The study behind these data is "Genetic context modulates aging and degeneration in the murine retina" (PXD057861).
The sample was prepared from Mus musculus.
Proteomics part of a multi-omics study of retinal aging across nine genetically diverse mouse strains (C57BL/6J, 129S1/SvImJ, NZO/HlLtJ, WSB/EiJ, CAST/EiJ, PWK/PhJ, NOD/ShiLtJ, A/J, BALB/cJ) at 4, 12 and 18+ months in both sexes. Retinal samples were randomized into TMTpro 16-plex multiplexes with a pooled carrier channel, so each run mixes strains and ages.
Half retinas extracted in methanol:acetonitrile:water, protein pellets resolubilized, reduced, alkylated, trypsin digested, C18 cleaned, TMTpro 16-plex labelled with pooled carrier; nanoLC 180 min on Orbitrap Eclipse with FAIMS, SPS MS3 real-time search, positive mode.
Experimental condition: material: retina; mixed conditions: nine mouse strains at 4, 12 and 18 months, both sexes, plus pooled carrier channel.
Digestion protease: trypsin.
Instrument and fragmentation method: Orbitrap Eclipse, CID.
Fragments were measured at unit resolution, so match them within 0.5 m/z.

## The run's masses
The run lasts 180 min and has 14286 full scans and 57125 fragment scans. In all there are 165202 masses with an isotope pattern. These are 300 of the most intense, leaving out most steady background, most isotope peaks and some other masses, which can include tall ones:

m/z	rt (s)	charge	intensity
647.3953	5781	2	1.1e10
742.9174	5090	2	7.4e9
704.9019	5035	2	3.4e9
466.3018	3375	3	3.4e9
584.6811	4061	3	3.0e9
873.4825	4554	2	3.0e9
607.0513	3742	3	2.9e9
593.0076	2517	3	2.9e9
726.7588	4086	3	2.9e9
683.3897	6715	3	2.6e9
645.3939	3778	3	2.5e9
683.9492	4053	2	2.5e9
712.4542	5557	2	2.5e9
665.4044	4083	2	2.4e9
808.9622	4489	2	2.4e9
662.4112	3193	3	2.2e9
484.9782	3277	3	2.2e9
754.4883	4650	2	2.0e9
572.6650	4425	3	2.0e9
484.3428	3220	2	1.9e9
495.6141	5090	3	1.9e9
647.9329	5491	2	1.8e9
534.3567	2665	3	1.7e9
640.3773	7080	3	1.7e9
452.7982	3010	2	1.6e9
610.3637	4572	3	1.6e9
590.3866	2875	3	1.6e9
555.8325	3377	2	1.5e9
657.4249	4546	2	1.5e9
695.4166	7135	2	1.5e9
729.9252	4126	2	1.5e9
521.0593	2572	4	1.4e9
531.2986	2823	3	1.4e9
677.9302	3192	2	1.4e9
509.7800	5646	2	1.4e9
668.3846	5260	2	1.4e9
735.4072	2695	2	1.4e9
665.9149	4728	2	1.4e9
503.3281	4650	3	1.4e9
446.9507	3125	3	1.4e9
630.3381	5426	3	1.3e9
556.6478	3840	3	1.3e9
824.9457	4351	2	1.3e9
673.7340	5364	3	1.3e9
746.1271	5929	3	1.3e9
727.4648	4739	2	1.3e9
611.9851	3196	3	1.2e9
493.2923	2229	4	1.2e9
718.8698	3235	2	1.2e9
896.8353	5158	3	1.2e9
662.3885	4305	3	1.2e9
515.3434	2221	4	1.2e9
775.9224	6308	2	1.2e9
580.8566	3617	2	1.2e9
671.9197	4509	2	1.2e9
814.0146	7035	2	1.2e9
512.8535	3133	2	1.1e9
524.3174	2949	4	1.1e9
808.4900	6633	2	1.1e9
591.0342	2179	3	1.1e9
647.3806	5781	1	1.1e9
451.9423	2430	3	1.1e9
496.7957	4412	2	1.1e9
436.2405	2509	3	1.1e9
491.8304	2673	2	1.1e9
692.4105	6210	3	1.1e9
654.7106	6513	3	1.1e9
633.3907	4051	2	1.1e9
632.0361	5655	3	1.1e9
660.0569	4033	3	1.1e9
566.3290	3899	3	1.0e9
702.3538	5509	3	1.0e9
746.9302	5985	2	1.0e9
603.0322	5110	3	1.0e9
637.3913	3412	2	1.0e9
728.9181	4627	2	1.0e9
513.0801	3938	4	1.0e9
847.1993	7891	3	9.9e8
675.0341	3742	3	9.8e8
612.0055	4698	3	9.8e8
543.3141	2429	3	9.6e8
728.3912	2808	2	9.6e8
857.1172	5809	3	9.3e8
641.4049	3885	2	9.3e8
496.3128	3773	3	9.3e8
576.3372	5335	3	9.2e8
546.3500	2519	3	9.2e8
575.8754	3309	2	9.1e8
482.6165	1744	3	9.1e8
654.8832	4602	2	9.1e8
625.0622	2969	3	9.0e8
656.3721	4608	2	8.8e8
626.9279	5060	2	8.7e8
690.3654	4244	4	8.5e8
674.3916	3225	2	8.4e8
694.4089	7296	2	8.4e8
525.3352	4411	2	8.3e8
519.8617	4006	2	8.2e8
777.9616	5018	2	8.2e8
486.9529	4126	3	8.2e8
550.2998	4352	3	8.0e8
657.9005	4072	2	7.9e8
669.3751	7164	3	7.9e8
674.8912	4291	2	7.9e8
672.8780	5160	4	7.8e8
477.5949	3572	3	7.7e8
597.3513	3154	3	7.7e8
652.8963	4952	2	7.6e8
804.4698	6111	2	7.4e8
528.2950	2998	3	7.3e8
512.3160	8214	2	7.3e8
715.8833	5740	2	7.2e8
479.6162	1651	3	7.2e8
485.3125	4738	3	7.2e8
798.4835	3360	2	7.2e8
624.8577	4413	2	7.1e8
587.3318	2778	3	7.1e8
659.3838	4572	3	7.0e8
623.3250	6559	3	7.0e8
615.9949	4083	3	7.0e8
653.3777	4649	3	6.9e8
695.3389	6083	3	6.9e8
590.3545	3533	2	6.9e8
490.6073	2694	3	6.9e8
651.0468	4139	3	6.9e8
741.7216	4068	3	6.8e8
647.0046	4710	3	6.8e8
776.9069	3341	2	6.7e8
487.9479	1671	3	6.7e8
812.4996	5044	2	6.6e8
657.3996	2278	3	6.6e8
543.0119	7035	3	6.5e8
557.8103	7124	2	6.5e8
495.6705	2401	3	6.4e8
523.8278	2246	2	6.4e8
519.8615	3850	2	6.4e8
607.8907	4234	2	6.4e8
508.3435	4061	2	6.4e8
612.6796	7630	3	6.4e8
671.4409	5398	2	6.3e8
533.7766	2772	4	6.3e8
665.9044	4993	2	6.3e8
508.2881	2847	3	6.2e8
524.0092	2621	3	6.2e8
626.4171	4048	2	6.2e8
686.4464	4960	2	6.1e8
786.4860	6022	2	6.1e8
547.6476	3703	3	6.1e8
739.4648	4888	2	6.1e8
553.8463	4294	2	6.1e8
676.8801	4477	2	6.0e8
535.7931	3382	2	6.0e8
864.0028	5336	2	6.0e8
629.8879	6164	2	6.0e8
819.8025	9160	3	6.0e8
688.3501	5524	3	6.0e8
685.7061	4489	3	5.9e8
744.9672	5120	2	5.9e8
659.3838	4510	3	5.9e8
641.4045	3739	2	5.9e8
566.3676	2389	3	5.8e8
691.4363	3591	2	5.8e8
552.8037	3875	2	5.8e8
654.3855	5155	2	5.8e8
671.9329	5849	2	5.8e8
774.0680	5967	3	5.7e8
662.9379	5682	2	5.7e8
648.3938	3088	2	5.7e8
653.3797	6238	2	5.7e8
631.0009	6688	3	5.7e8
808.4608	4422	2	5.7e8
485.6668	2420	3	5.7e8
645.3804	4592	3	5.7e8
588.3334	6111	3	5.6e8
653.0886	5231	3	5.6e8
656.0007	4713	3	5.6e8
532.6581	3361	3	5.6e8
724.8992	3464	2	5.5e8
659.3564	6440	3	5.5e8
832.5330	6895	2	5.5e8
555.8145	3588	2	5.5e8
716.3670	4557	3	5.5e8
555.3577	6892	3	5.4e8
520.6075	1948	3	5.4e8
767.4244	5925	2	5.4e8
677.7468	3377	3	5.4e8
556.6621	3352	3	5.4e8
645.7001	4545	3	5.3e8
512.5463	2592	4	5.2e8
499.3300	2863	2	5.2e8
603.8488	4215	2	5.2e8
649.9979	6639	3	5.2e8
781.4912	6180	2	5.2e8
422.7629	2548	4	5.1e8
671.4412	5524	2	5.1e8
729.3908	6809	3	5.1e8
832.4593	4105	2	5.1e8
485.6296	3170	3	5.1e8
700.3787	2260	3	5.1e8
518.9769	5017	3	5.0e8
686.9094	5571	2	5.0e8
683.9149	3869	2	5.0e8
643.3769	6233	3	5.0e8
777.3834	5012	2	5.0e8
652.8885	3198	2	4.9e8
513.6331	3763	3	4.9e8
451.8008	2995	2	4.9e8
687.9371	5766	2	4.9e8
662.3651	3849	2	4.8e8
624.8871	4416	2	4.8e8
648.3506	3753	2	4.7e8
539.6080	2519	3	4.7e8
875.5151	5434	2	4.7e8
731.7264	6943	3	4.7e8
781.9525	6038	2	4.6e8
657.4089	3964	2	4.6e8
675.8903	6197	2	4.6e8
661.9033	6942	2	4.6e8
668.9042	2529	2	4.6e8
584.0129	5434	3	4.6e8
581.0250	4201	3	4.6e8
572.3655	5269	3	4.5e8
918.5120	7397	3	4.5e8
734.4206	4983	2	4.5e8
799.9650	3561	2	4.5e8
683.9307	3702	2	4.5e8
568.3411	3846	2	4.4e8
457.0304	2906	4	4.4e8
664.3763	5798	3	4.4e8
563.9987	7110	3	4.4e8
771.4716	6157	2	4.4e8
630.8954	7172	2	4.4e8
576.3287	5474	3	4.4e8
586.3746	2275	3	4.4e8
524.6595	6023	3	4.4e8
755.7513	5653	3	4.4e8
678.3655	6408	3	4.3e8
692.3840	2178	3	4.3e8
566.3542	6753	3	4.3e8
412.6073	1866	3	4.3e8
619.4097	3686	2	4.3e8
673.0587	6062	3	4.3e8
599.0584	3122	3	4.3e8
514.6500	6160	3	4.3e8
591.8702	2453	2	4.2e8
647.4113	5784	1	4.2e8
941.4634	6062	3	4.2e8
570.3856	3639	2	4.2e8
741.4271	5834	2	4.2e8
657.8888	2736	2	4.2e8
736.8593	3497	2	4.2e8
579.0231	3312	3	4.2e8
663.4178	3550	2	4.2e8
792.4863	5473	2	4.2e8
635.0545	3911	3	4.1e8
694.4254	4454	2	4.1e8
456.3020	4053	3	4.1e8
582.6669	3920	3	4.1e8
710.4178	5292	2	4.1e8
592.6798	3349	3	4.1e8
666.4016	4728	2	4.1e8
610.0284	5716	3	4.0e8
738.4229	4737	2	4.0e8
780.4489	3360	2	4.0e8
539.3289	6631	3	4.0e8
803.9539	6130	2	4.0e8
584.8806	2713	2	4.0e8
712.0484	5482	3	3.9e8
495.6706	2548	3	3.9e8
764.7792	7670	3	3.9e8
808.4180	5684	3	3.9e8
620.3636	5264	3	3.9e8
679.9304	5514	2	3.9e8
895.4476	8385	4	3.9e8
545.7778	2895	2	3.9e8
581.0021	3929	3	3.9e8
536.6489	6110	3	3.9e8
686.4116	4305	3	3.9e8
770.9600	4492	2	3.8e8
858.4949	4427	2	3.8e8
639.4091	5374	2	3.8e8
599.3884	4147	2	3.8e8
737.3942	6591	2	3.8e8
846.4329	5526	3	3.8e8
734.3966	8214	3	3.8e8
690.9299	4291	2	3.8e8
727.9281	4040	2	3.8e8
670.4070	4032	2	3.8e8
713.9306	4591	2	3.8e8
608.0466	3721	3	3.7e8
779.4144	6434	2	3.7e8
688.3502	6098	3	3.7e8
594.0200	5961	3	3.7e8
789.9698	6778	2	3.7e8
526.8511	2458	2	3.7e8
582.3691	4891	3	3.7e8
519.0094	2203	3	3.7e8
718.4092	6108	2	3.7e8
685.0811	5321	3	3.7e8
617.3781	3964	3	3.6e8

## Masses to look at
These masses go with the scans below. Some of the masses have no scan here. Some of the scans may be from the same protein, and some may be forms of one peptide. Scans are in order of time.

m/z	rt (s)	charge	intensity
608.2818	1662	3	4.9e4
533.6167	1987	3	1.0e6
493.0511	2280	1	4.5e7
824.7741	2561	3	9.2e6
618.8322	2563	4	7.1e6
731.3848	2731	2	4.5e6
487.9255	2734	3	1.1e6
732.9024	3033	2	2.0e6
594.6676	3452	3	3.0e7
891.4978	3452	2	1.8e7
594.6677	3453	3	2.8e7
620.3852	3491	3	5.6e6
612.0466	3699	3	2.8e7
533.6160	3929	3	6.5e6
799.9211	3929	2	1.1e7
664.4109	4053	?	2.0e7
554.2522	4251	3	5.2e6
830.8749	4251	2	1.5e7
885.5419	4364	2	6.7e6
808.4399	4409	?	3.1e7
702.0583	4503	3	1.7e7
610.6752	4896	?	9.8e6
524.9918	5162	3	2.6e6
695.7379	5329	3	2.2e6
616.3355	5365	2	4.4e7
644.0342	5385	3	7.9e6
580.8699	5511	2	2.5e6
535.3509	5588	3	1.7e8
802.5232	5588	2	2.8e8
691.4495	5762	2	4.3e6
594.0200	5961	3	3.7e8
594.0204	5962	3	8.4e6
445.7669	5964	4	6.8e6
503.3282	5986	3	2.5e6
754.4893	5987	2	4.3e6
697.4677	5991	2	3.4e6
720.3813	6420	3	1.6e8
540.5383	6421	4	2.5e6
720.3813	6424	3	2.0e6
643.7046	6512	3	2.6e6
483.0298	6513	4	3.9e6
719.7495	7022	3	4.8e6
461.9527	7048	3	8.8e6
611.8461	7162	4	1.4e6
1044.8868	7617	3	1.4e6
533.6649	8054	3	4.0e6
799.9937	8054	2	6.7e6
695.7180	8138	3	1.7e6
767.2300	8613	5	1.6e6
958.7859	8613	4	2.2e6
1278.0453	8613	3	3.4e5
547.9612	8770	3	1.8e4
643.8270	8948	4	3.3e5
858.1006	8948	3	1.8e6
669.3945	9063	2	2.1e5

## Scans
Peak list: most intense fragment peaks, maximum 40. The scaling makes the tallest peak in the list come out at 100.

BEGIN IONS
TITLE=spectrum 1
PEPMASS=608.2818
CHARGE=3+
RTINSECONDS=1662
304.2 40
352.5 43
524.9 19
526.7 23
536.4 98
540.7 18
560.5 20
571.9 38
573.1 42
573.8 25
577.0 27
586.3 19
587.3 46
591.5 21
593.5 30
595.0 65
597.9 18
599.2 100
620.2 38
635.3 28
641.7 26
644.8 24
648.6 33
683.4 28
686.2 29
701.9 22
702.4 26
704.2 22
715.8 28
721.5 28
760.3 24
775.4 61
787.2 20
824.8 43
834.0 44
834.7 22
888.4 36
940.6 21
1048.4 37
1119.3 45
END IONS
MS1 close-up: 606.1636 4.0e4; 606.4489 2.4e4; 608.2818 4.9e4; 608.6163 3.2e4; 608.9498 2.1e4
Call: [TMTpro]-AC[Carbamidomethyl]PAAC[Carbamidomethyl]TC[Carbamidomethyl]SHVER (confidence 99%)
Protein: Nyctalopin (Nyx, P83503)
Peak identities: y2 (304.2), y8 2+ (524.9), b2 (536.4), y9 2+ (560.5), b8 2+ (599.2), y11-H2O 2+ (635.3), y11 2+ (644.8), b10-H2O 2+ (701.9), b4 (704.2), b11 2+ (760.3), b5 (775.4), y6 (787.2), b12 2+ (824.8), y7 (888.4), y8 (1048.4), y9 (1119.3)

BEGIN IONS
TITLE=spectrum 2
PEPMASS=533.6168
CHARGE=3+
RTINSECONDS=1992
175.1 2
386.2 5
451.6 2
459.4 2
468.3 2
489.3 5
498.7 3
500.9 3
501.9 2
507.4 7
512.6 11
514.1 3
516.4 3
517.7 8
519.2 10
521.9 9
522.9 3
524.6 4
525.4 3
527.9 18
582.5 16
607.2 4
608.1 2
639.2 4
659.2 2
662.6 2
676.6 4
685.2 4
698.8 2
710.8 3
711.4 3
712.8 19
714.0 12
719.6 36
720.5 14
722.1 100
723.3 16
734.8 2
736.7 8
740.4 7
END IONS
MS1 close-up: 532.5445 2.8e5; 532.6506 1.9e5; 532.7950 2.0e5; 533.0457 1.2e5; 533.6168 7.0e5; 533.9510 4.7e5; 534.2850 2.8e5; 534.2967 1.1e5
Call: [TMTpro]-YNPYTNRPNR (confidence 90%)
Protein: Nuclear RNA export factor 1 (Nxf1, Q99JX7)
Peak identities: y3 (386.2), b1 (468.3), p-H2O 3+ (527.9), b2 (582.5), b7 2+ (607.2), b9 2+ (712.8)

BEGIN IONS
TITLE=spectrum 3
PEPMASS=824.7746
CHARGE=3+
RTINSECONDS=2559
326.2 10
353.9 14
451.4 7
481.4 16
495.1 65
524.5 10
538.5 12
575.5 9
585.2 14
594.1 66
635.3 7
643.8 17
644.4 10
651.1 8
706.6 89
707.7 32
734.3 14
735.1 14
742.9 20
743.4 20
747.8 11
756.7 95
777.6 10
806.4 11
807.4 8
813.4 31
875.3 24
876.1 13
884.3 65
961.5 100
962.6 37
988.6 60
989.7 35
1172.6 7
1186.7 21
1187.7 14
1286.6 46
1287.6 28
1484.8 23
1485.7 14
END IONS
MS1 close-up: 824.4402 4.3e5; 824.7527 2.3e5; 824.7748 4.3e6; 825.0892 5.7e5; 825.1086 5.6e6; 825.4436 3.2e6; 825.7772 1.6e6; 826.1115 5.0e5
Call: [TMTpro]-QAASGNQPGGNPTPGGAPASK[TMTpro] (confidence 99%)
Protein: a variant or close relative of Rod cGMP-specific 3',5'-cyclic phosphodiesterase subunit alpha (Pde6a, P27664)
Peak identities: y4 2+ (353.9), y1 (451.4), b7 2+ (481.4), y8 2+ (495.1), y2 (538.5), b3 (575.5), y10 2+ (594.1), b11 2+ (643.8), y11 2+ (651.1), y4 (706.6), y4 iso1 (707.7), b13 2+ (742.9), y14 2+ (756.7), y5 (777.6), b17 2+ (884.3), b7 (961.5), b7 iso1 (962.6), y8 (988.6), y8 iso1 (989.7), b10 (1172.6), y10 (1186.7), y10 iso1 (1187.7), b11 (1286.6), b11 iso1 (1287.6), b13 (1484.8), b13 iso1 (1485.7)

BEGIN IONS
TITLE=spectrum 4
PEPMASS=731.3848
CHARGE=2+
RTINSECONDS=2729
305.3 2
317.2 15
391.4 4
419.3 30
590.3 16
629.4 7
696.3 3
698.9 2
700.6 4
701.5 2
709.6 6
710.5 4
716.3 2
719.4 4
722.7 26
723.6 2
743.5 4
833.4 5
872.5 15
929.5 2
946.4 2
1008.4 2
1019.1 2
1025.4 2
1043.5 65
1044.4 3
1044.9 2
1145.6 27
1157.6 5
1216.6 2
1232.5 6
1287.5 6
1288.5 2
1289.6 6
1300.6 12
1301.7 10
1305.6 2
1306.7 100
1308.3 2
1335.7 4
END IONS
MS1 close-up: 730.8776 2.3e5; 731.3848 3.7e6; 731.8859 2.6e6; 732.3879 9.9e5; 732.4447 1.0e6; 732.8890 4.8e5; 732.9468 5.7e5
Call: [TMTpro]-NPLNEGTDAAR (confidence 99%)
Protein: Synaptogyrin-1 (Syngr1, O55100)
Peak identities: y3 (317.2), a1 (391.4), b1 (419.3), y6 (590.3), b3 (629.4), y7 (719.4), p-H2O 2+ (722.7), b4 (743.5), y8 (833.4), b5 (872.5), y9 (946.4), y10 (1043.5), y10 iso1 (1044.4), b8 (1145.6), b9 (1216.6), b10 (1287.5), b10 iso1 (1288.5)

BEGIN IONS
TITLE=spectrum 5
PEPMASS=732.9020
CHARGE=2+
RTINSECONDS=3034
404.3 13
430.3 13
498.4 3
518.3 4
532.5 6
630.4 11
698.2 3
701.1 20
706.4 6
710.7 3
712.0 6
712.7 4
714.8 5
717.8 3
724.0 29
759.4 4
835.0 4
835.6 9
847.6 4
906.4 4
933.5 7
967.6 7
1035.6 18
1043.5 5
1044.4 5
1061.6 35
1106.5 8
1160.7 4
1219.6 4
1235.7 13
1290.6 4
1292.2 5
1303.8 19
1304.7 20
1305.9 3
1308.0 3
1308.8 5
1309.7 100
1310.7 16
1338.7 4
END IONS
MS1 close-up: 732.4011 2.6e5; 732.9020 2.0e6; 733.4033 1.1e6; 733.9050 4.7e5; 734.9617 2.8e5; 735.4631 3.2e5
Call: [TMTpro]-VQSSEAEALAR (confidence 99%)
Protein: GTP-binding protein Di-Ras2 (Diras2, Q5PR73)
Peak identities: b1 (404.3), y4 (430.3), b2 (532.5), y6 (630.4), b4 (706.4), p-H2O 2+ (724.0), y7 (759.4), b5 (835.6), b6 (906.4), y9 (933.5), b7 (1035.6), y10-H2O (1043.5), y10 (1061.6), b8 (1106.5), b9 (1219.6)

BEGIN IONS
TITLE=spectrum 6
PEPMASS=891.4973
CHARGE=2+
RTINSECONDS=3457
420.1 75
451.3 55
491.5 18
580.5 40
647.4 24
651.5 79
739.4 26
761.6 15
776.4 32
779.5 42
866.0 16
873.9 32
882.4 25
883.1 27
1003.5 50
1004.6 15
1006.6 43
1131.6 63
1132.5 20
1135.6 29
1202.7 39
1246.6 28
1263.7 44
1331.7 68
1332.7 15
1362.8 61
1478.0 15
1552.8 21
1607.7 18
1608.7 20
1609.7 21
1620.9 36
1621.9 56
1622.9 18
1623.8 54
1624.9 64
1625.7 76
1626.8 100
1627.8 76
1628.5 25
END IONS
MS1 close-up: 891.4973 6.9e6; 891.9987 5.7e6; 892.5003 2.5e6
Call: [TMTpro]-DVQENLQAEK[TMTpro] (confidence 99%)
Protein: Rod cGMP-specific 3',5'-cyclic phosphodiesterase subunit alpha (Pde6a, P27664)
Peak identities: b1 (420.1), y1 (451.3), y2 (580.5), b3 (647.4), y3 (651.5), b4 (776.4), y4 (779.5), p-H2O 2+ (882.4), b6 (1003.5), b6 iso1 (1004.6), y6 (1006.6), b7 (1131.6), b7 iso1 (1132.5), y7 (1135.6), b8 (1202.7), y8-NH3 (1246.6), y8 (1263.7), b9 (1331.7), b9 iso1 (1332.7), y9 (1362.8)

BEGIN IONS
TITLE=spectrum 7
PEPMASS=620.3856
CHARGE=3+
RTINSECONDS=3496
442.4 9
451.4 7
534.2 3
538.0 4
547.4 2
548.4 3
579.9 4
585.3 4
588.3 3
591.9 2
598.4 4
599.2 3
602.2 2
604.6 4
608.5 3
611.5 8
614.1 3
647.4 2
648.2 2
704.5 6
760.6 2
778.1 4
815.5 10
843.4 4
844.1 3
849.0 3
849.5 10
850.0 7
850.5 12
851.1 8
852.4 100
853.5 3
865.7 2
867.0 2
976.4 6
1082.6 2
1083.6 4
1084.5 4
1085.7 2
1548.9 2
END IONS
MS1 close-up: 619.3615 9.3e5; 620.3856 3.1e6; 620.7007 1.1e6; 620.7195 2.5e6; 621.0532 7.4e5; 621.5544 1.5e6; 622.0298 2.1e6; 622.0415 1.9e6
Call: [TMTpro]-GGDIITDK[TMTpro]K[TMTpro] (confidence 90%)
Protein: Cyclic nucleotide-gated channel beta-1 (Cngb1, E1AZ71)
Peak identities: y2 2+ (442.4), y1 (451.4), b3 (534.2), b4 (647.4), b5 (760.6), y2-H2O (865.7), b7 (976.4)

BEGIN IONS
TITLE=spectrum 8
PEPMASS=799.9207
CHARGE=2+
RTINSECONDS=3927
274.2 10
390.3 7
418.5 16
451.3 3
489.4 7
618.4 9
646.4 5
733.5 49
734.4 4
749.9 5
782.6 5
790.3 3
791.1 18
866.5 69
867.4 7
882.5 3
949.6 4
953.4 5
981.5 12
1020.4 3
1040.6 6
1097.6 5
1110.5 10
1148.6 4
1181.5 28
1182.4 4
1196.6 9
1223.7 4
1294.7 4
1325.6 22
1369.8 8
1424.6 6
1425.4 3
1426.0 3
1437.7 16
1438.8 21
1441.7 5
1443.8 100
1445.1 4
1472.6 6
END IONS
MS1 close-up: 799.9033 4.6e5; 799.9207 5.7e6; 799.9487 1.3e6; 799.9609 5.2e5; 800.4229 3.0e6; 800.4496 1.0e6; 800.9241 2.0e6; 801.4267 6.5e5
Call: [TMTpro]-LAEDGYSGVEVR (confidence 99%)
Protein: Small ribosomal subunit protein uS3 (Rps3, P62908)
Peak identities: y2 (274.2), a1 (390.3), b1 (418.5), b2 (489.4), b3 (618.4), y6 (646.4), b4 (733.5), b4 iso1 (734.4), b5 (790.3), p-H2O 2+ (791.1), y8 (866.5), y8 iso1 (867.4), b6 (953.4), y9 (981.5), b7 (1040.6), b8 (1097.6), y10 (1110.5), y11 (1181.5), y11 iso1 (1182.4), b9 (1196.6), b10 (1325.6), b11 (1424.6)

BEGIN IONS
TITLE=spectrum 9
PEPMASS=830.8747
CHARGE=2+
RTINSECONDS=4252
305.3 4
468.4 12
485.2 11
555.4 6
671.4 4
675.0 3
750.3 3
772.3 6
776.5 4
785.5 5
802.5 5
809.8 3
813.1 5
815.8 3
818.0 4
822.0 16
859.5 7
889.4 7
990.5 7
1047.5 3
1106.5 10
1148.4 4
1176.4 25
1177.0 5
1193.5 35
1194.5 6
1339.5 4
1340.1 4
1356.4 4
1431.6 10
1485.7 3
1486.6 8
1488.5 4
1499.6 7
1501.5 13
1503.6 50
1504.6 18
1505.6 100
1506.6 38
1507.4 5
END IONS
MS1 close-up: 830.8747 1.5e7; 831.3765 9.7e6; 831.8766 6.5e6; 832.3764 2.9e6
Call: [TMTpro]-YSGC[Carbamidomethyl]SMGEYFR (confidence 99%)
Protein: ATP synthase F(1) complex subunit alpha, mitochondrial (Atp5f1a, Q03265)
Peak identities: y2-NH3 (305.3), b1 (468.4), y3 (485.2), b2 (555.4), y5 (671.4), b4 (772.3), y6-NH3 (785.5), y6 (802.5), p-H2O 2+ (822.0), b5 (859.5), y7 (889.4), b6 (990.5), b7 (1047.5), y9 (1106.5), b8 or y10-NH3 (1176.4), y10 (1193.5), y10 iso1 (1194.5), b9 (1339.5), b10 (1486.6)

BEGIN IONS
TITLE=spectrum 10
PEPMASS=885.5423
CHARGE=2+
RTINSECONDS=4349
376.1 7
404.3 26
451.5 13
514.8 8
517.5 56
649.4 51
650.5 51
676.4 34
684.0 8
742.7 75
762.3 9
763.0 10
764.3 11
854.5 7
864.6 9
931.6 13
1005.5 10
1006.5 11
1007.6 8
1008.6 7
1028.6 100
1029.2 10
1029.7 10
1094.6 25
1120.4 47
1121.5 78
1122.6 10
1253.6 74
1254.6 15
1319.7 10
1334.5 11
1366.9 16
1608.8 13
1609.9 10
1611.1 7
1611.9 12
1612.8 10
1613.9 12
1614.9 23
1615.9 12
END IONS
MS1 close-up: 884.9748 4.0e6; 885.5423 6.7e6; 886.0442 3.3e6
Call: [TMTpro]-VLPQPPGTPQK[TMTpro] (confidence 99%)
Protein: Cyclic nucleotide-gated channel beta-1 (Cngb1, E1AZ71)
Peak identities: b1 (404.3), y1 (451.5), y7 2+ (514.8), b2 (517.5), y3 (676.4), y10 2+ (684.0), b4 (742.7), y6 (931.6), y7 (1028.6), b8 (1094.6), y9 (1253.6), y9 iso1 (1254.6), b10 (1319.7), y10 (1366.9)

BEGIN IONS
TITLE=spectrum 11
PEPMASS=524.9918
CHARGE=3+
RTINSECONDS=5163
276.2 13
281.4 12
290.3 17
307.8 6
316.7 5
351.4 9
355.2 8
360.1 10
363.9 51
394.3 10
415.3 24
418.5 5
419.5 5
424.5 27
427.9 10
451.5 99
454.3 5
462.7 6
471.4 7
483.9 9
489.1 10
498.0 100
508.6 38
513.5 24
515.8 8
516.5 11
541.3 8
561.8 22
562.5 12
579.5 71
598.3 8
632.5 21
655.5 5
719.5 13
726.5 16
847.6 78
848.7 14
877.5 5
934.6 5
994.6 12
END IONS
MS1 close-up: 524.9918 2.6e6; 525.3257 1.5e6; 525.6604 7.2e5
Call: [TMTpro]-LTLSQFQK[TMTpro] (confidence 99%)
Protein: Nuclear pore complex protein Nup93 (Nup93, Q8BJ71)
Peak identities: y2 2+ (290.3), b4-H2O 2+ (351.4), y3 2+ (363.9), b5-H2O 2+ (415.3), b1 (418.5), b5 2+ (424.5), y4 2+ (427.9), y1 (451.5), y5 2+ (471.4), b6 2+ (498.0), b7 2+ (561.8), y2 (579.5), b3 (632.5), b4 (719.5), y3 (726.5), b5 (847.6), b5 iso1 (848.7), b6 (994.6)

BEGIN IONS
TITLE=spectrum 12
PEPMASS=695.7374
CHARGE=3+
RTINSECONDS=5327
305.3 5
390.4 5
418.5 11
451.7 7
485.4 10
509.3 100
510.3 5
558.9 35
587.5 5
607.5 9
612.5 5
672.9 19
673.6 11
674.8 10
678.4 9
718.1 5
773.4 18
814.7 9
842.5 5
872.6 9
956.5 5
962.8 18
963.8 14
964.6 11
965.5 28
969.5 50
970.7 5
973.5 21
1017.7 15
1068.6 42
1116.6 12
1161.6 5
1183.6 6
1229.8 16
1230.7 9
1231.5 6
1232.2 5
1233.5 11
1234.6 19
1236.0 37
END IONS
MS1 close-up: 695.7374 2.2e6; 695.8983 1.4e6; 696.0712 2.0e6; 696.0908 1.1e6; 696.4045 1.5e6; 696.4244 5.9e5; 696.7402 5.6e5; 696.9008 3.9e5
Call: [TMTpro]-RTGAIVDVPVGEELLGR (confidence 99%)
Protein: ATP synthase F(1) complex subunit alpha, mitochondrial (Atp5f1a, Q03265)
Peak identities: b6 2+ (451.7), y9 2+ (485.4), b7 2+ (509.3), b8 2+ (558.9), y5 (587.5), b9 2+ (607.5), y7 (773.4), b13 2+ (814.7), y8 (872.6), y9 (969.5), y9 iso1 (970.7), b7 (1017.7), y10 (1068.6), b8 (1116.6), y11 (1183.6)

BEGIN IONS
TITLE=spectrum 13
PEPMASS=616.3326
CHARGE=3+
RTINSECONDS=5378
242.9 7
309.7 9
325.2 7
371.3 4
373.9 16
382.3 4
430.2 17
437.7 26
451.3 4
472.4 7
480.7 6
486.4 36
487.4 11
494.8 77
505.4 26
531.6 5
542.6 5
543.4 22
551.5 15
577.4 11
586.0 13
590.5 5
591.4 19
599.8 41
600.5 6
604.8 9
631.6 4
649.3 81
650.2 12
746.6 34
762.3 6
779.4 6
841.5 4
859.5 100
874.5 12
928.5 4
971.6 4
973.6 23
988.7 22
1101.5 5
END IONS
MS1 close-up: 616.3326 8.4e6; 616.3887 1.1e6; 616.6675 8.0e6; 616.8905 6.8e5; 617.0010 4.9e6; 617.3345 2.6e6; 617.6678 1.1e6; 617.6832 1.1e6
Call: [TMTpro]-TVLQQNPIPMMDR (confidence 99%)
Protein: Rod cGMP-specific 3',5'-cyclic phosphodiesterase subunit alpha (Pde6a, P27664)
Peak identities: y5 2+ (325.2), b4 2+ (373.9), y7 2+ (430.2), b6 2+ (494.8), b2 (505.4), b7 2+ (543.4), y9 2+ (551.5), a3 (590.5), b8 2+ (599.8), y5 (649.3), y5 iso1 (650.2), b4 (746.6), y6 (762.3), b11 2+ (779.4), y7-H2O (841.5), y7 (859.5), b5 (874.5), b6-NH3 (971.6), y8 (973.6), b6 (988.7), y9 (1101.5)

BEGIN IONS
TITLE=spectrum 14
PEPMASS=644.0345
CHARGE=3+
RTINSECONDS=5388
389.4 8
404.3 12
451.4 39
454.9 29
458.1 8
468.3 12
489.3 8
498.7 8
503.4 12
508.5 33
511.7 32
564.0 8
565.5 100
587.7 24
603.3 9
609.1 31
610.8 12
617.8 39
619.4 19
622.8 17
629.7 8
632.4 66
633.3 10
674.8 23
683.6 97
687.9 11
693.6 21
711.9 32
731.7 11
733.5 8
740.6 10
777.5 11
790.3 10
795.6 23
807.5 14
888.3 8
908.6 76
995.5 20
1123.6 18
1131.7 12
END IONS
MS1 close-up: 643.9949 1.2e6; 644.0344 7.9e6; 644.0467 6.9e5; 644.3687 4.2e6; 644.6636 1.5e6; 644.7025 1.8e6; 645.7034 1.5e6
Call: [TMTpro]-FETLLSQNQGGK[TMTpro] (confidence 99%)
Protein: Glutathione S-transferase P 1 (Gstp1, P19157) (or a close relative)
Peak identities: y5 2+ (404.3), y1 (451.4), y6 2+ (468.3), b6-H2O 2+ (489.3), b6 2+ (498.7), y2 (508.5), y7 2+ (511.7), y3 (565.5), b8 2+ (619.4), b9 2+ (683.6), y4 (693.6), b10 2+ (711.9), b4-H2O (777.5), b4 (795.6), y5 (807.5), b5 (908.6), b6 (995.5), b7 (1123.6)

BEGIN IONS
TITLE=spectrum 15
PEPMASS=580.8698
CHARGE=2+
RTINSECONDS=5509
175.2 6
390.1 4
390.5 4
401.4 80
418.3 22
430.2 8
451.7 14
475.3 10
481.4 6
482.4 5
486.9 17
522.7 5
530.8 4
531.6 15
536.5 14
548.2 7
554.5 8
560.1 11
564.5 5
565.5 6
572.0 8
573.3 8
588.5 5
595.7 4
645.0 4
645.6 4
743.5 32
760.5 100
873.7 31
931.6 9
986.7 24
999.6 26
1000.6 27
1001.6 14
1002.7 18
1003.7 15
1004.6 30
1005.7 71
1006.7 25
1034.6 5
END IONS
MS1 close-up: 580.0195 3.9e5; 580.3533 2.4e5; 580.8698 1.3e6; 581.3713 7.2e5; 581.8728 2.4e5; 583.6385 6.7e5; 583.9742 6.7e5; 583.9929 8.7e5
Call: [TMTpro]-IGIGDIIR (confidence 85%)
Protein: CST complex subunit STN1 (Stn1, Q8K2X3)
Peak identities: y1 (175.2), y3 (401.4), b1 (418.3), b2 (475.3), p-H2O 2+ (572.0), y5 (573.3), b3 (588.5), b4 (645.6), y7 (743.5), b5 (760.5), b6 (873.7), b7 (986.7)

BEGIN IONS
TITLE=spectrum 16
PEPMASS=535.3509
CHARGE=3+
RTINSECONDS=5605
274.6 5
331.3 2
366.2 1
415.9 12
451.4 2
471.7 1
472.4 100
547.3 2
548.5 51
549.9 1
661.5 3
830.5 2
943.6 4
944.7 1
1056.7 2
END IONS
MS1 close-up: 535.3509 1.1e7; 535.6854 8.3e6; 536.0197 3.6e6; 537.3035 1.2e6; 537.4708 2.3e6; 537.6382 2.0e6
Call: [TMTpro]-NIQAVLLPK[TMTpro] (confidence 99%)
Protein: Histone H2AX (H2ax, P27661) (or a close relative)
Peak identities: y2 2+ (274.6), y3 2+ (331.3), b5 2+ (415.9), y1 (451.4), b6 2+ (472.4), y2 (548.5), y3 (661.5), b5 (830.5), b6 (943.6), y6 (944.7), b7 (1056.7)

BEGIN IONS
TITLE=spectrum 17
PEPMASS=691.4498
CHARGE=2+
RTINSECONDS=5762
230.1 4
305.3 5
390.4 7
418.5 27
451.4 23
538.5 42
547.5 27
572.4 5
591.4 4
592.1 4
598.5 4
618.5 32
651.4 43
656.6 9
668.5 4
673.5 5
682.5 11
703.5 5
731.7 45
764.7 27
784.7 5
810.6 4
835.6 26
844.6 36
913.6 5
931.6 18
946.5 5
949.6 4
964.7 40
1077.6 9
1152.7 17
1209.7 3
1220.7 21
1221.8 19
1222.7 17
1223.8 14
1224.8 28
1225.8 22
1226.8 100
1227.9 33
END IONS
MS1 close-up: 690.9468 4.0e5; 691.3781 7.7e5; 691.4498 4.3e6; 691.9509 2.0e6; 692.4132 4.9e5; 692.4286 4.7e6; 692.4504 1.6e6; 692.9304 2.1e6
Call: [TMTpro]-LEAILSK[TMTpro] (confidence 98%)
Protein: Cyclic nucleotide-gated channel beta-1 (Cngb1, E1AZ71) (or a close relative)
Peak identities: a1 (390.4), b1 (418.5), y1 (451.4), y2 (538.5), b2 (547.5), b3 (618.5), y3 (651.4), p-H2O 2+ (682.5), a4 (703.5), b4 (731.7), y4 (764.7), y5 (835.6), b5 (844.6), b6-H2O (913.6), b6 (931.6), y6-H2O (946.5), y6 (964.7)

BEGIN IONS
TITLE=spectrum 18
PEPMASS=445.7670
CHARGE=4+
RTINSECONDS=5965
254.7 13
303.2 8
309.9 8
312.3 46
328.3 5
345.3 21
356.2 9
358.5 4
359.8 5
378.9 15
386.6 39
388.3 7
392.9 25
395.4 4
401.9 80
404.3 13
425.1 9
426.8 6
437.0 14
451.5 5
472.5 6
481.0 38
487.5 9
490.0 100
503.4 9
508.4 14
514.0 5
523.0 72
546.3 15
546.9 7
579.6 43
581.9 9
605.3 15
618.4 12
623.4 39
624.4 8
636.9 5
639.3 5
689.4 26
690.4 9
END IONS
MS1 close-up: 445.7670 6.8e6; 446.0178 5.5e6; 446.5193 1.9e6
Call: [TMTpro]-VVDALGNAIDGK[TMTpro] (confidence 99%)
Protein: ATP synthase F(1) complex subunit alpha, mitochondrial (Atp5f1a, Q03265)
Peak identities: y2 2+ (254.7), b3 2+ (309.9), y3 2+ (312.3), b5 2+ (401.9), b1 (404.3), y1 (451.5), b7 2+ (487.5), y7 2+ (490.0), b2 (503.4), y2 (508.4), b8 2+ (523.0), y8 2+ (546.3), b9 2+ (579.6), y9 2+ (581.9), b3 (618.4), y3 (623.4), y3 iso1 (624.4), b10 2+ (636.9), y10 2+ (639.3), b4 (689.4), b4 iso1 (690.4)

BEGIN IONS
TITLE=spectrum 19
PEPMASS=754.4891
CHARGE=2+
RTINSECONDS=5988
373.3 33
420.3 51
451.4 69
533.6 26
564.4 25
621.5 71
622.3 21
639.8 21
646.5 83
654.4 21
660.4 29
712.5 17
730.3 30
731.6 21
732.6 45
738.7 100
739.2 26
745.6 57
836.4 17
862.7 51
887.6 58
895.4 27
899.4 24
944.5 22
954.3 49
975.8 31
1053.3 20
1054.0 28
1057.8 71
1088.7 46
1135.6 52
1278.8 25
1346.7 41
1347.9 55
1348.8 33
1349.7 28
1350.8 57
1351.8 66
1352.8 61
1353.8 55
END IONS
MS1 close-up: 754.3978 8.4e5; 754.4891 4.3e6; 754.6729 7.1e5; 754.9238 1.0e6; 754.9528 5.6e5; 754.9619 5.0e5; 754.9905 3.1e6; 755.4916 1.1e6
Call: [TMTpro]-DILLQGLK[TMTpro] (confidence 99%)
Protein: Serine/threonine-protein kinase VRK1 (Vrk1, Q80X41)
Peak identities: b1 (420.3), y1 (451.4), y2 (564.4), y3 (621.5), y3 iso1 (622.3), b3 (646.5), a4 or y4-H2O (731.6), p-H2O 2+ (745.6), y5 (862.7), b5 (887.6), b6 (944.5), y6 (975.8), b7 (1057.8), y7 (1088.7)

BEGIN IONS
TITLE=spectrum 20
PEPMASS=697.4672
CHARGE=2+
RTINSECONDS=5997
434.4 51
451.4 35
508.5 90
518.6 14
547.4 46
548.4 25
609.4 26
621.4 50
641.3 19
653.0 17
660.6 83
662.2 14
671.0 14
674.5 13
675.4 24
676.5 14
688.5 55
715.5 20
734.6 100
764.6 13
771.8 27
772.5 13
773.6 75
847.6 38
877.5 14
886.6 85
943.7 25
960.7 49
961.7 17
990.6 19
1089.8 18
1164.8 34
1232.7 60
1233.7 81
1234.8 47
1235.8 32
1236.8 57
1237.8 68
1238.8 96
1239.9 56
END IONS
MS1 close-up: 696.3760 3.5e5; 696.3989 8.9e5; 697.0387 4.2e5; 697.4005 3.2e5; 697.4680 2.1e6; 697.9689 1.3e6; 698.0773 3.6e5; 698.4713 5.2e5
Call: [TMTpro]-ELILLGK[TMTpro] (confidence 90%)
Peak identities: b1 (434.4), y1 (451.4), y2 (508.5), b2 (547.4), y3 (621.4), b3 (660.6), p-H2O 2+ (688.5), y4 (734.6), b4 (773.6), y5 (847.6), b5 (886.6), b6 (943.7), y6 (960.7), y6 iso1 (961.7)

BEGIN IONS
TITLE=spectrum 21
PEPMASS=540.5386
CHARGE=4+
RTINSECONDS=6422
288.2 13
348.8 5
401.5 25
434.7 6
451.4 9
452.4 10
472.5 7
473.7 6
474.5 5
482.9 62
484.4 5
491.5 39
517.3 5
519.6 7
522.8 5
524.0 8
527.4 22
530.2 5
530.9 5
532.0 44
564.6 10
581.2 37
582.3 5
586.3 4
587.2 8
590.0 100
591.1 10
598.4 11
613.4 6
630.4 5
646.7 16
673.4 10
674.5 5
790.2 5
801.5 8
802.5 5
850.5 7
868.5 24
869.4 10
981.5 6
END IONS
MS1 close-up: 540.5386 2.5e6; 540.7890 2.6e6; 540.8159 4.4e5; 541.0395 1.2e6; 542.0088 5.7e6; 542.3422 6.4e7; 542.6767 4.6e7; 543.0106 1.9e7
Call: [TMTpro]-FEDGDLTLYQSNAILR (confidence 99%)
Protein: Glutathione S-transferase P 1 (Gstp1, P19157) (or a close relative)
Peak identities: y2 (288.2), y3 or y7 2+ (401.5), b1 (452.4), y4 (472.5), y8 2+ (482.9), b6 2+ (491.5), b2 or y10-H2O 2+ (581.2), y5 (586.3), y10 2+ (590.0), b8 2+ (598.4), y11 2+ (646.7), y6 (673.4), y6 iso1 (674.5), y14 2+ (790.2), y7 (801.5), y7 iso1 (802.5), b5-H2O (850.5), b5 (868.5), b5 iso1 (869.4), b6 (981.5)

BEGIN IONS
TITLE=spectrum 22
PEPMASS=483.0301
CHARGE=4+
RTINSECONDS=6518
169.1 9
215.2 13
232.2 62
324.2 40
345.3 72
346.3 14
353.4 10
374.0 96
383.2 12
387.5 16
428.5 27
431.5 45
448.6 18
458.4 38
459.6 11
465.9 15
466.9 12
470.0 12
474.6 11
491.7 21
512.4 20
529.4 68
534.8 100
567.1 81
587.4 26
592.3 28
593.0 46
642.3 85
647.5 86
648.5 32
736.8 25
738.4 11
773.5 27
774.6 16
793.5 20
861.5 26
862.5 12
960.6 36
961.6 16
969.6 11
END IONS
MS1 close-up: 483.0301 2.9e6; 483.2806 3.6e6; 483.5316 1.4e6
Compared with scan 12, the neutral mass is about 156.10 Da lighter. Recurring here: scan 12's y5, y7 and y9. Moved by the same mass, divided by the ion's charge: that scan's b6 2+ to 374.0 (b5 2+ here), b7 to 861.5 (b6 here), b7 2+ to 431.5 (b6 2+ here), b8 to 960.6 (b7 here), b9 2+ to 529.4 (b8 2+ here).
Call: [TMTpro]-TGAIVDVPVGEELLGR (confidence 99%)
Protein: ATP synthase F(1) complex subunit alpha, mitochondrial (Atp5f1a, Q03265)
Peak identities: y2-NH3 (215.2), y2 (232.2), y3 (345.3), b5 2+ (374.0), y7 2+ (387.5), b6 2+ (431.5), y4 (458.4), y4 iso1 (459.6), b8 2+ (529.4), y10 2+ (534.8), y5 (587.4), y11 2+ (592.3), y12 2+ (642.3), b4 (647.5), b4 iso1 (648.5), b12 2+ (736.8), y7 (773.5), y7 iso1 (774.6), b6 (861.5), b6 iso1 (862.5), b7 (960.6), b7 iso1 (961.6), y9 (969.6)

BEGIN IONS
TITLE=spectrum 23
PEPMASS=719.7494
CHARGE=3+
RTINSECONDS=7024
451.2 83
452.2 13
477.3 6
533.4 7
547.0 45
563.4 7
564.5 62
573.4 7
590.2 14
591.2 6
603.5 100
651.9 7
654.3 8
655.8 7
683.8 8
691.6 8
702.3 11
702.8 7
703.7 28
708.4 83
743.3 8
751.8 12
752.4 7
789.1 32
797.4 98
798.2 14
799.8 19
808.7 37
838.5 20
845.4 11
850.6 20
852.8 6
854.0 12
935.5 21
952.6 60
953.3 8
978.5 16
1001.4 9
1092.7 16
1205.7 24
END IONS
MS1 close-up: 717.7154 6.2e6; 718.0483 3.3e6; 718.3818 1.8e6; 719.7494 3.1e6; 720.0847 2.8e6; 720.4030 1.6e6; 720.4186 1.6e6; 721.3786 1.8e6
Call: [TMTpro]-ALTLFQNINNC[Carbamidomethyl]LK[TMTpro] (confidence 99%)
Protein: Armadillo repeat-containing protein 10 (Armc10, Q9D0L7)
Peak identities: y1 (451.2), y1 iso1 (452.2), y6 2+ (533.4), b7 2+ (547.0), y2 (564.5), y7 2+ or b3 (590.2), b8 2+ (603.5), y8 2+ (654.3), b4 (703.7), b10-H2O 2+ (708.4), b11 2+ (797.4), y4 (838.5), b5 (850.6), b12 2+ (854.0), y5-NH3 (935.5), y5 (952.6), b6 (978.5), b7 (1092.7), b8 (1205.7)

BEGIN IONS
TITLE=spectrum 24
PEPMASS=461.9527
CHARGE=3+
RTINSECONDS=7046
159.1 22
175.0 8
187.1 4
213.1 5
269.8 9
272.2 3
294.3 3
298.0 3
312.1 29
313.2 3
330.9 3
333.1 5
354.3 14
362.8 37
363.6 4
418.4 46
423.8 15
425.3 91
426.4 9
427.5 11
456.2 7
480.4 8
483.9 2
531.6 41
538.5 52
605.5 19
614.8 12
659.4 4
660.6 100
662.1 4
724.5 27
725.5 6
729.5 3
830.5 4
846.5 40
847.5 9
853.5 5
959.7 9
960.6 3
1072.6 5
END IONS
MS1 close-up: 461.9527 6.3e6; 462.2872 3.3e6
Call: [TMTpro]-LIEWLLHR (confidence 99%)
Protein: Cyclic nucleotide-gated channel beta-1 (Cngb1, E1AZ71)
Peak identities: immonium W (159.1), y1 (175.0), y4 2+ (269.8), y2-H2O (294.3), y2 (312.1), y5 2+ (362.8), b1 (418.4), b4 2+ (423.8), y3 (425.3), y3 iso1 (426.4), y6 2+ (427.5), p-H2O 3+ (456.2), b5 2+ (480.4), y7 2+ (483.9), b2 (531.6), y4 (538.5), b7 2+ (605.5), b3 (660.6), y5 (724.5), y5 iso1 (725.5), b4 (846.5), b4 iso1 (847.5), y6 (853.5), b5 (959.7), b5 iso1 (960.6), b6 (1072.6)

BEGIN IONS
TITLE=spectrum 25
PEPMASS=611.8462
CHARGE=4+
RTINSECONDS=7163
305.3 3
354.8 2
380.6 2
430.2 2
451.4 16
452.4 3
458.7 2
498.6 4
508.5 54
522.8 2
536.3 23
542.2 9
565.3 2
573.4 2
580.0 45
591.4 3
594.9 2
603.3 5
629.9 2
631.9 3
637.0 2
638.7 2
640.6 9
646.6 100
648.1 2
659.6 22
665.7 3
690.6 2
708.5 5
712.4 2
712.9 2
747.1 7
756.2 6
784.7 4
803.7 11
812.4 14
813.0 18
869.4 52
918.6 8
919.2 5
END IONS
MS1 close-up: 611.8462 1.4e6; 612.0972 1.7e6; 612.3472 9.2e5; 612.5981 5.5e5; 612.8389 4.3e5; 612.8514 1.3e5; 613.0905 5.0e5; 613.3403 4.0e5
Call: [TMTpro]-HGFNVGQTMFSLLVTGK[TMTpro] (confidence 99%)
Protein: Rod cGMP-specific 3',5'-cyclic phosphodiesterase subunit alpha (Pde6a, P27664)
Peak identities: y3 2+ (305.3), y1 (451.4), y1 iso1 (452.4), y2 (508.5), b8 2+ (573.4), y3-H2O (591.4), b9-H2O 2+ (629.9), b3 (646.6), y4 (708.5), b10 2+ (712.4), b11-H2O 2+ (747.1), y12-H2O 2+ (784.7), y5-H2O or b12-H2O 2+ (803.7), b12 2+ (812.4), b13 2+ (869.4), b14 2+ (918.6)

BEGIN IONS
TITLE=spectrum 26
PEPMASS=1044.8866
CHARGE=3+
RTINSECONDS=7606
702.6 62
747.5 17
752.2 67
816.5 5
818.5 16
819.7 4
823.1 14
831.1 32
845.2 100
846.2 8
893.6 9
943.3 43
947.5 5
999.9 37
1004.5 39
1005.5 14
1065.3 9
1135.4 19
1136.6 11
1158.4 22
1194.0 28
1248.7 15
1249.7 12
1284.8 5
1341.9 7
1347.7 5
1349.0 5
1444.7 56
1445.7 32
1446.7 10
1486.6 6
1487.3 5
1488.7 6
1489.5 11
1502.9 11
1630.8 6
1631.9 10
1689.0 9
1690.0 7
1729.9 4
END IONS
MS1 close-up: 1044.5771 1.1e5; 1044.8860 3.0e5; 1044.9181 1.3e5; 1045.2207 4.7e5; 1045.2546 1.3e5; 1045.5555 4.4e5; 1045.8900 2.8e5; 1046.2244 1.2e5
Call: [TMTpro]-QK[TMTpro]EFFDVWPVLMGEAPAYSGPR (confidence 90%)
Protein: Rod cGMP-specific 3',5'-cyclic phosphodiesterase subunit alpha (Pde6a, P27664)
Peak identities: b6 2+ (702.6), y7 (747.5), b7 2+ (752.2), y8 (818.5), y8 iso1 (819.7), b8 2+ (845.2), b9 2+ (893.6), b10 2+ (943.3), y9 (947.5), b11 2+ (999.9), y10 (1004.5), y10 iso1 (1005.5), b12 2+ (1065.3), y11 (1135.4), y11 iso1 (1136.6), b14 2+ (1158.4), b15 2+ (1194.0), y12 (1248.7), y12 iso1 (1249.7), y21-H2O 2+ (1341.9), y13 (1347.7), y14 (1444.7), y14 iso1 (1445.7), b7 (1502.9), y15 (1630.8), b8 (1689.0), b8 iso1 (1690.0), y16 (1729.9)

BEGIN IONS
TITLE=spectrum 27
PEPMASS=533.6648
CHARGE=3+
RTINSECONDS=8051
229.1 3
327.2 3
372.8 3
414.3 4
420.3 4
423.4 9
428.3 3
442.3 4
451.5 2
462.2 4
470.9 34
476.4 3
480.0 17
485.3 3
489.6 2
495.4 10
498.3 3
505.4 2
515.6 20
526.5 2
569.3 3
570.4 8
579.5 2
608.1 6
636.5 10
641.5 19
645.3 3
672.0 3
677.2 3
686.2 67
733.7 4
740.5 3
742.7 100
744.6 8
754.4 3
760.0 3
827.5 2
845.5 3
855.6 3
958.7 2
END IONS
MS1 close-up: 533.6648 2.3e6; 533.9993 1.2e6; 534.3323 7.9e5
Call: [TMTpro]-LLGGVTIAQGGVLP (confidence 90%)
Protein: Histone H2AX (H2ax, P27661) (or a close relative)
Peak identities: y2 (229.1), b6 2+ (423.4), y5 (442.3), b7-H2O 2+ (470.9), b7 2+ (480.0), b8 2+ (515.6), b9 2+ (579.5), b10 2+ (608.1), b11 2+ (636.5), y7 (641.5), b4 (645.3), b12 2+ (686.2), b13 2+ (742.7), b5 (744.6), y8 (754.4), b6-H2O (827.5), b6 (845.5), y9 (855.6), b7 (958.7)

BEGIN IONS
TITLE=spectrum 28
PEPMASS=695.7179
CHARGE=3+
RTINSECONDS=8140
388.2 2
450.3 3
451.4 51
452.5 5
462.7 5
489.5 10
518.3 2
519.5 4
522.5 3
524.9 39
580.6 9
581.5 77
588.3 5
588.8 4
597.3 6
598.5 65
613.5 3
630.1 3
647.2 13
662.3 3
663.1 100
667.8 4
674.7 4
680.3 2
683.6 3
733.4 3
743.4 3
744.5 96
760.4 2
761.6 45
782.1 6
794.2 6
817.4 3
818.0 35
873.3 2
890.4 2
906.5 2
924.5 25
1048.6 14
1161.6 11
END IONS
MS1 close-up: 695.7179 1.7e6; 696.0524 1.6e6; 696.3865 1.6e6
Call: [TMTpro]-TDIVDEAIYYFK[TMTpro] (confidence 99%)
Protein: Actin-related protein 2/3 complex subunit 3 (Arpc3, Q9JM76)
Peak identities: y1 (451.4), y1 iso1 (452.5), b6 2+ (489.5), y5 2+ (519.5), b7 2+ (524.9), b8 2+ (581.5), y2 (598.5), b9 2+ (663.1), b4 (733.4), b10 2+ (744.5), y3 (761.6), b11 2+ (818.0), y4-H2O (906.5), y4 (924.5), b7 (1048.6), b8 (1161.6)

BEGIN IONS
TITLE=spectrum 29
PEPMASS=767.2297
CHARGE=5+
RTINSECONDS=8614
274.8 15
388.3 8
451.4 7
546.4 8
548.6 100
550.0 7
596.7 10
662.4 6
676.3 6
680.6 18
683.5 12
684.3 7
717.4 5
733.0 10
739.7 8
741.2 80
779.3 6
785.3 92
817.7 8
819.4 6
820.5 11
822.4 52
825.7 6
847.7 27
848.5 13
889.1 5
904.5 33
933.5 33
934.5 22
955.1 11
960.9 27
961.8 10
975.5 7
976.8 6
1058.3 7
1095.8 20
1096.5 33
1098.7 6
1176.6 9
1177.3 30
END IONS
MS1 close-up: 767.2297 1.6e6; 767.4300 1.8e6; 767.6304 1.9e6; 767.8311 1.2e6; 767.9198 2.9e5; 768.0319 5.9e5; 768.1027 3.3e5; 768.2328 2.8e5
Call: [TMTpro]-EEVVTIDTWMQGLLK[TMTpro]PTC[Carbamidomethyl]LYGQLPK[TMTpro] (confidence 90%)
Protein: Glutathione S-transferase P 1 (Gstp1, P19157) (or a close relative)
Peak identities: y2 2+ (274.8), y1 (451.4), y2 (548.6), b8 2+ (596.7), b3 (662.4), y12 3+ (676.3), y14 3+ (733.0), y10 2+ (741.2), b12 2+ (847.7), b14 2+ (960.9), b6 (975.5), y14 2+ (1098.7), b15 2+ (1176.6)

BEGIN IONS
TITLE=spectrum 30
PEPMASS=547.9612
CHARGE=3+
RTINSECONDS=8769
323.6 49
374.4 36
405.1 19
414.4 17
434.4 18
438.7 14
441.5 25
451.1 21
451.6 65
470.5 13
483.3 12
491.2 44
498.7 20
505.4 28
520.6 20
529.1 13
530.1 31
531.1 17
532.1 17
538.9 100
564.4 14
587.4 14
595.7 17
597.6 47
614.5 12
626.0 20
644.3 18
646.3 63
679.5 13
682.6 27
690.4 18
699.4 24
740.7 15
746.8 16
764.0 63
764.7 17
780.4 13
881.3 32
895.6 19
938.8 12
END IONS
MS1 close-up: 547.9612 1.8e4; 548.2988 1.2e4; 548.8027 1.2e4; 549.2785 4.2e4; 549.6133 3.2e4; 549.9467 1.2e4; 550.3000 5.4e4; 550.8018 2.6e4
Call: [TMTpro]-EIVTN[Deamidated]FLAGFEP (confidence 85%)
Protein: ATP synthase F(1) complex subunit alpha, mitochondrial (Atp5f1a, Q03265)
Peak identities: b4 2+ or y3-H2O (374.4), b1 (434.4), b6 2+ (505.4), b8 2+ (597.6), b9 2+ (626.0), b3 (646.3), b10 2+ (699.4), b11 2+ (764.0), y7 (780.4), y8 (895.6)

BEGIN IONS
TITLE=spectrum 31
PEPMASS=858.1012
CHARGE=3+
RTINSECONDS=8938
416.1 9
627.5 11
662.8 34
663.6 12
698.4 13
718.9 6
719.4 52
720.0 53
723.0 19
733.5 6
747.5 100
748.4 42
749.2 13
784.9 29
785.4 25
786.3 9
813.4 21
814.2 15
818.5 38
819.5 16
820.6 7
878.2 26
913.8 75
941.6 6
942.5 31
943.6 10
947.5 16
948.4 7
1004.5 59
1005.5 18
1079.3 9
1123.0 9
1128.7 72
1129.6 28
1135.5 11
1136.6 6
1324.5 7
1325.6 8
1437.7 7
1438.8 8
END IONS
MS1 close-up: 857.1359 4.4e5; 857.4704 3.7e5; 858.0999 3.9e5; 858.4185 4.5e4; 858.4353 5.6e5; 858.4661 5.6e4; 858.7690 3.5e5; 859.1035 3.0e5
Compared with scan 26, the neutral mass is about 560.36 Da lighter. Shared peaks include that scan's y7, y8, y9, y10 and y11. Shifted by that mass, divided by the ion's charge: that scan's b7 to 942.5 (b5 here), b8 to 1128.7 (b6 here), b12 2+ to 784.9 (b10 2+ here), b14 2+ to 878.2 (b12 2+ here), b15 2+ to 913.8 (b13 2+ here).
Call: [TMTpro]-EFFDVWPVLMGEAPAYSGPR (confidence 90%)
Protein: Rod cGMP-specific 3',5'-cyclic phosphodiesterase subunit alpha (Pde6a, P27664)
Peak identities: y14 2+ (723.0), y7 (747.5), y7 iso1 (748.4), b10 2+ (784.9), b11 2+ (813.4), y8 (818.5), y8 iso1 (819.5), b12 2+ (878.2), b13 2+ (913.8), b5 (942.5), b5 iso1 (943.6), y9 (947.5), y9 iso1 (948.4), y10 (1004.5), y10 iso1 (1005.5), b16 2+ (1079.3), b17 2+ (1123.0), b6 (1128.7), b6 iso1 (1129.6), y11 (1135.5), y11 iso1 (1136.6), b9 (1437.7)

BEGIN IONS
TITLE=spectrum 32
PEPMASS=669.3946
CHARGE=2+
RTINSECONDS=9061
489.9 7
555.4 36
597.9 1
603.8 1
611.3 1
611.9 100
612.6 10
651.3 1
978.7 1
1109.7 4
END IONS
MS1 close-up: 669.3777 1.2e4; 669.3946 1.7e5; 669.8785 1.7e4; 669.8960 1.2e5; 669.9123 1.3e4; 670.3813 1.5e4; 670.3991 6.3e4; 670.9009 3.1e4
Call: [TMTpro]-ALITFAGMIP (confidence 60%)
Protein: Nuclear pore complex protein Nup93 (Nup93, Q8BJ71), if the peptide is right
Peak identities: b7 2+ (489.9), b7 (978.7), b8 (1109.7)

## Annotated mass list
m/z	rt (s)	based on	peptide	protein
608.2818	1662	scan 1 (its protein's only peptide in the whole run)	[TMTpro]-AC[Carbamidomethyl]PAAC[Carbamidomethyl]TC[Carbamidomethyl]SHVER	Nyx (rests on one peptide)
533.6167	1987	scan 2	[TMTpro]-YNPYTNRPNR	Nxf1
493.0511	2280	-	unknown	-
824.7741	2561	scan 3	[TMTpro]-QAASGNQPGGNPTPGGAPASK[TMTpro]	a variant or close relative of Pde6a
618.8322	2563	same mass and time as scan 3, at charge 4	[TMTpro]-QAASGNQPGGNPTPGGAPASK[TMTpro]	a variant or close relative of Pde6a
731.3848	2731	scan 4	[TMTpro]-NPLNEGTDAAR	Syngr1
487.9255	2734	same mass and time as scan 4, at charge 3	[TMTpro]-NPLNEGTDAAR	Syngr1
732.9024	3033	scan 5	[TMTpro]-VQSSEAEALAR	Diras2
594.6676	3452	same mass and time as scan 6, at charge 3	[TMTpro]-DVQENLQAEK[TMTpro]	Pde6a
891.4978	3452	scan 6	[TMTpro]-DVQENLQAEK[TMTpro]	Pde6a
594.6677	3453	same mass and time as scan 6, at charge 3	[TMTpro]-DVQENLQAEK[TMTpro]	Pde6a
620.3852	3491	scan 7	[TMTpro]-GGDIITDK[TMTpro]K[TMTpro]	Cngb1
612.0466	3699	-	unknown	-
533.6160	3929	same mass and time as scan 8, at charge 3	[TMTpro]-LAEDGYSGVEVR	Rps3
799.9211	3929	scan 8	[TMTpro]-LAEDGYSGVEVR	Rps3
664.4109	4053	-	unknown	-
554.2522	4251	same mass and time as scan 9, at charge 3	[TMTpro]-YSGC[Carbamidomethyl]SMGEYFR	Atp5f1a
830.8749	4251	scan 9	[TMTpro]-YSGC[Carbamidomethyl]SMGEYFR	Atp5f1a
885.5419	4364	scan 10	[TMTpro]-VLPQPPGTPQK[TMTpro]	Cngb1
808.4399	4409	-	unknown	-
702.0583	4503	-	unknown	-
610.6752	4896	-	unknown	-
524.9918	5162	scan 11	[TMTpro]-LTLSQFQK[TMTpro]	Nup93
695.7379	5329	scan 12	[TMTpro]-RTGAIVDVPVGEELLGR	Atp5f1a
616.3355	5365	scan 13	[TMTpro]-TVLQQNPIPMMDR	Pde6a
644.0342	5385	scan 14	[TMTpro]-FETLLSQNQGGK[TMTpro]	Gstp1 (or a close relative)
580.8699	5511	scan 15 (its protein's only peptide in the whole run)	[TMTpro]-IGIGDIIR	Stn1 (rests on one peptide)
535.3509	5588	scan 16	[TMTpro]-NIQAVLLPK[TMTpro]	H2ax (or a close relative)
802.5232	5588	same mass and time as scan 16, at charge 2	[TMTpro]-NIQAVLLPK[TMTpro]	H2ax (or a close relative)
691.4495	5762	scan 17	[TMTpro]-LEAILSK[TMTpro]	Cngb1 (or a close relative)
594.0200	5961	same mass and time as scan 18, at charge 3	[TMTpro]-VVDALGNAIDGK[TMTpro]	Atp5f1a
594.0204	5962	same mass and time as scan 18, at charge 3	[TMTpro]-VVDALGNAIDGK[TMTpro]	Atp5f1a
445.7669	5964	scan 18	[TMTpro]-VVDALGNAIDGK[TMTpro]	Atp5f1a
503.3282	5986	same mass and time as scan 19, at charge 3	[TMTpro]-DILLQGLK[TMTpro]	Vrk1
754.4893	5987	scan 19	[TMTpro]-DILLQGLK[TMTpro]	Vrk1
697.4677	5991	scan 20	[TMTpro]-ELILLGK[TMTpro]	-
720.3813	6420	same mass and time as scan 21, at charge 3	[TMTpro]-FEDGDLTLYQSNAILR	Gstp1 (or a close relative)
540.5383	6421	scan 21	[TMTpro]-FEDGDLTLYQSNAILR	Gstp1 (or a close relative)
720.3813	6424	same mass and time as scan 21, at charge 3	[TMTpro]-FEDGDLTLYQSNAILR	Gstp1 (or a close relative)
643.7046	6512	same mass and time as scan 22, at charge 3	[TMTpro]-TGAIVDVPVGEELLGR	Atp5f1a
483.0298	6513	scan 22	[TMTpro]-TGAIVDVPVGEELLGR	Atp5f1a
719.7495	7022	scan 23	[TMTpro]-ALTLFQNINNC[Carbamidomethyl]LK[TMTpro]	Armc10
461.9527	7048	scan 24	[TMTpro]-LIEWLLHR	Cngb1
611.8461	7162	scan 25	[TMTpro]-HGFNVGQTMFSLLVTGK[TMTpro]	Pde6a
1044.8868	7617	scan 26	[TMTpro]-QK[TMTpro]EFFDVWPVLMGEAPAYSGPR	Pde6a
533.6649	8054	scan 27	[TMTpro]-LLGGVTIAQGGVLP	H2ax (or a close relative)
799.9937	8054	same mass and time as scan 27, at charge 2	[TMTpro]-LLGGVTIAQGGVLP	H2ax (or a close relative)
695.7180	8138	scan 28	[TMTpro]-TDIVDEAIYYFK[TMTpro]	Arpc3
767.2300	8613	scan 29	[TMTpro]-EEVVTIDTWMQGLLK[TMTpro]PTC[Carbamidomethyl]LYGQLPK[TMTpro]	Gstp1 (or a close relative)
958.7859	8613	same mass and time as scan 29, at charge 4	[TMTpro]-EEVVTIDTWMQGLLK[TMTpro]PTC[Carbamidomethyl]LYGQLPK[TMTpro]	Gstp1 (or a close relative)
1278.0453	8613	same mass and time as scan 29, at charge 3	[TMTpro]-EEVVTIDTWMQGLLK[TMTpro]PTC[Carbamidomethyl]LYGQLPK[TMTpro]	Gstp1 (or a close relative)
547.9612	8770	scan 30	[TMTpro]-EIVTN[Deamidated]FLAGFEP	Atp5f1a
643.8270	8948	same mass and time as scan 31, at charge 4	[TMTpro]-EFFDVWPVLMGEAPAYSGPR	Pde6a
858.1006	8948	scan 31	[TMTpro]-EFFDVWPVLMGEAPAYSGPR	Pde6a
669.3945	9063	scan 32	[TMTpro]-ALITFAGMIP (uncertain)	Nup93, if the peptide is right

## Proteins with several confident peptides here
- Scans 3, 6, 13, 25, 26 and 31: 6 peptides of Rod cGMP-specific 3',5'-cyclic phosphodiesterase subunit alpha (Pde6a, P27664) or of its close relatives.
- Scans 7, 10, 17 and 24: 4 peptides of Cyclic nucleotide-gated channel beta-1 (Cngb1, E1AZ71). These scans cover residues 8-18, 282-289, 794-802 and 855-861 of its 1325 residues. 1 of the peptides could also come from a close relative.
- Scans 9, 12, 18, 22 and 30: 5 peptides of ATP synthase F(1) complex subunit alpha, mitochondrial (Atp5f1a, Q03265). These scans cover residues 133-161, 291-301 and 542-553 of its 553 residues.
- Scans 14, 21 and 29: 3 peptides of Glutathione S-transferase P 1 (Gstp1, P19157). These scans cover residues 31-71 and 130-141 of its 210 residues. Each could also come from a close relative.
- Scans 16 and 27: 2 peptides of Histone H2AX (H2ax, P27661). These scans cover residues 97-119 of its 143 residues. Each could also come from a close relative.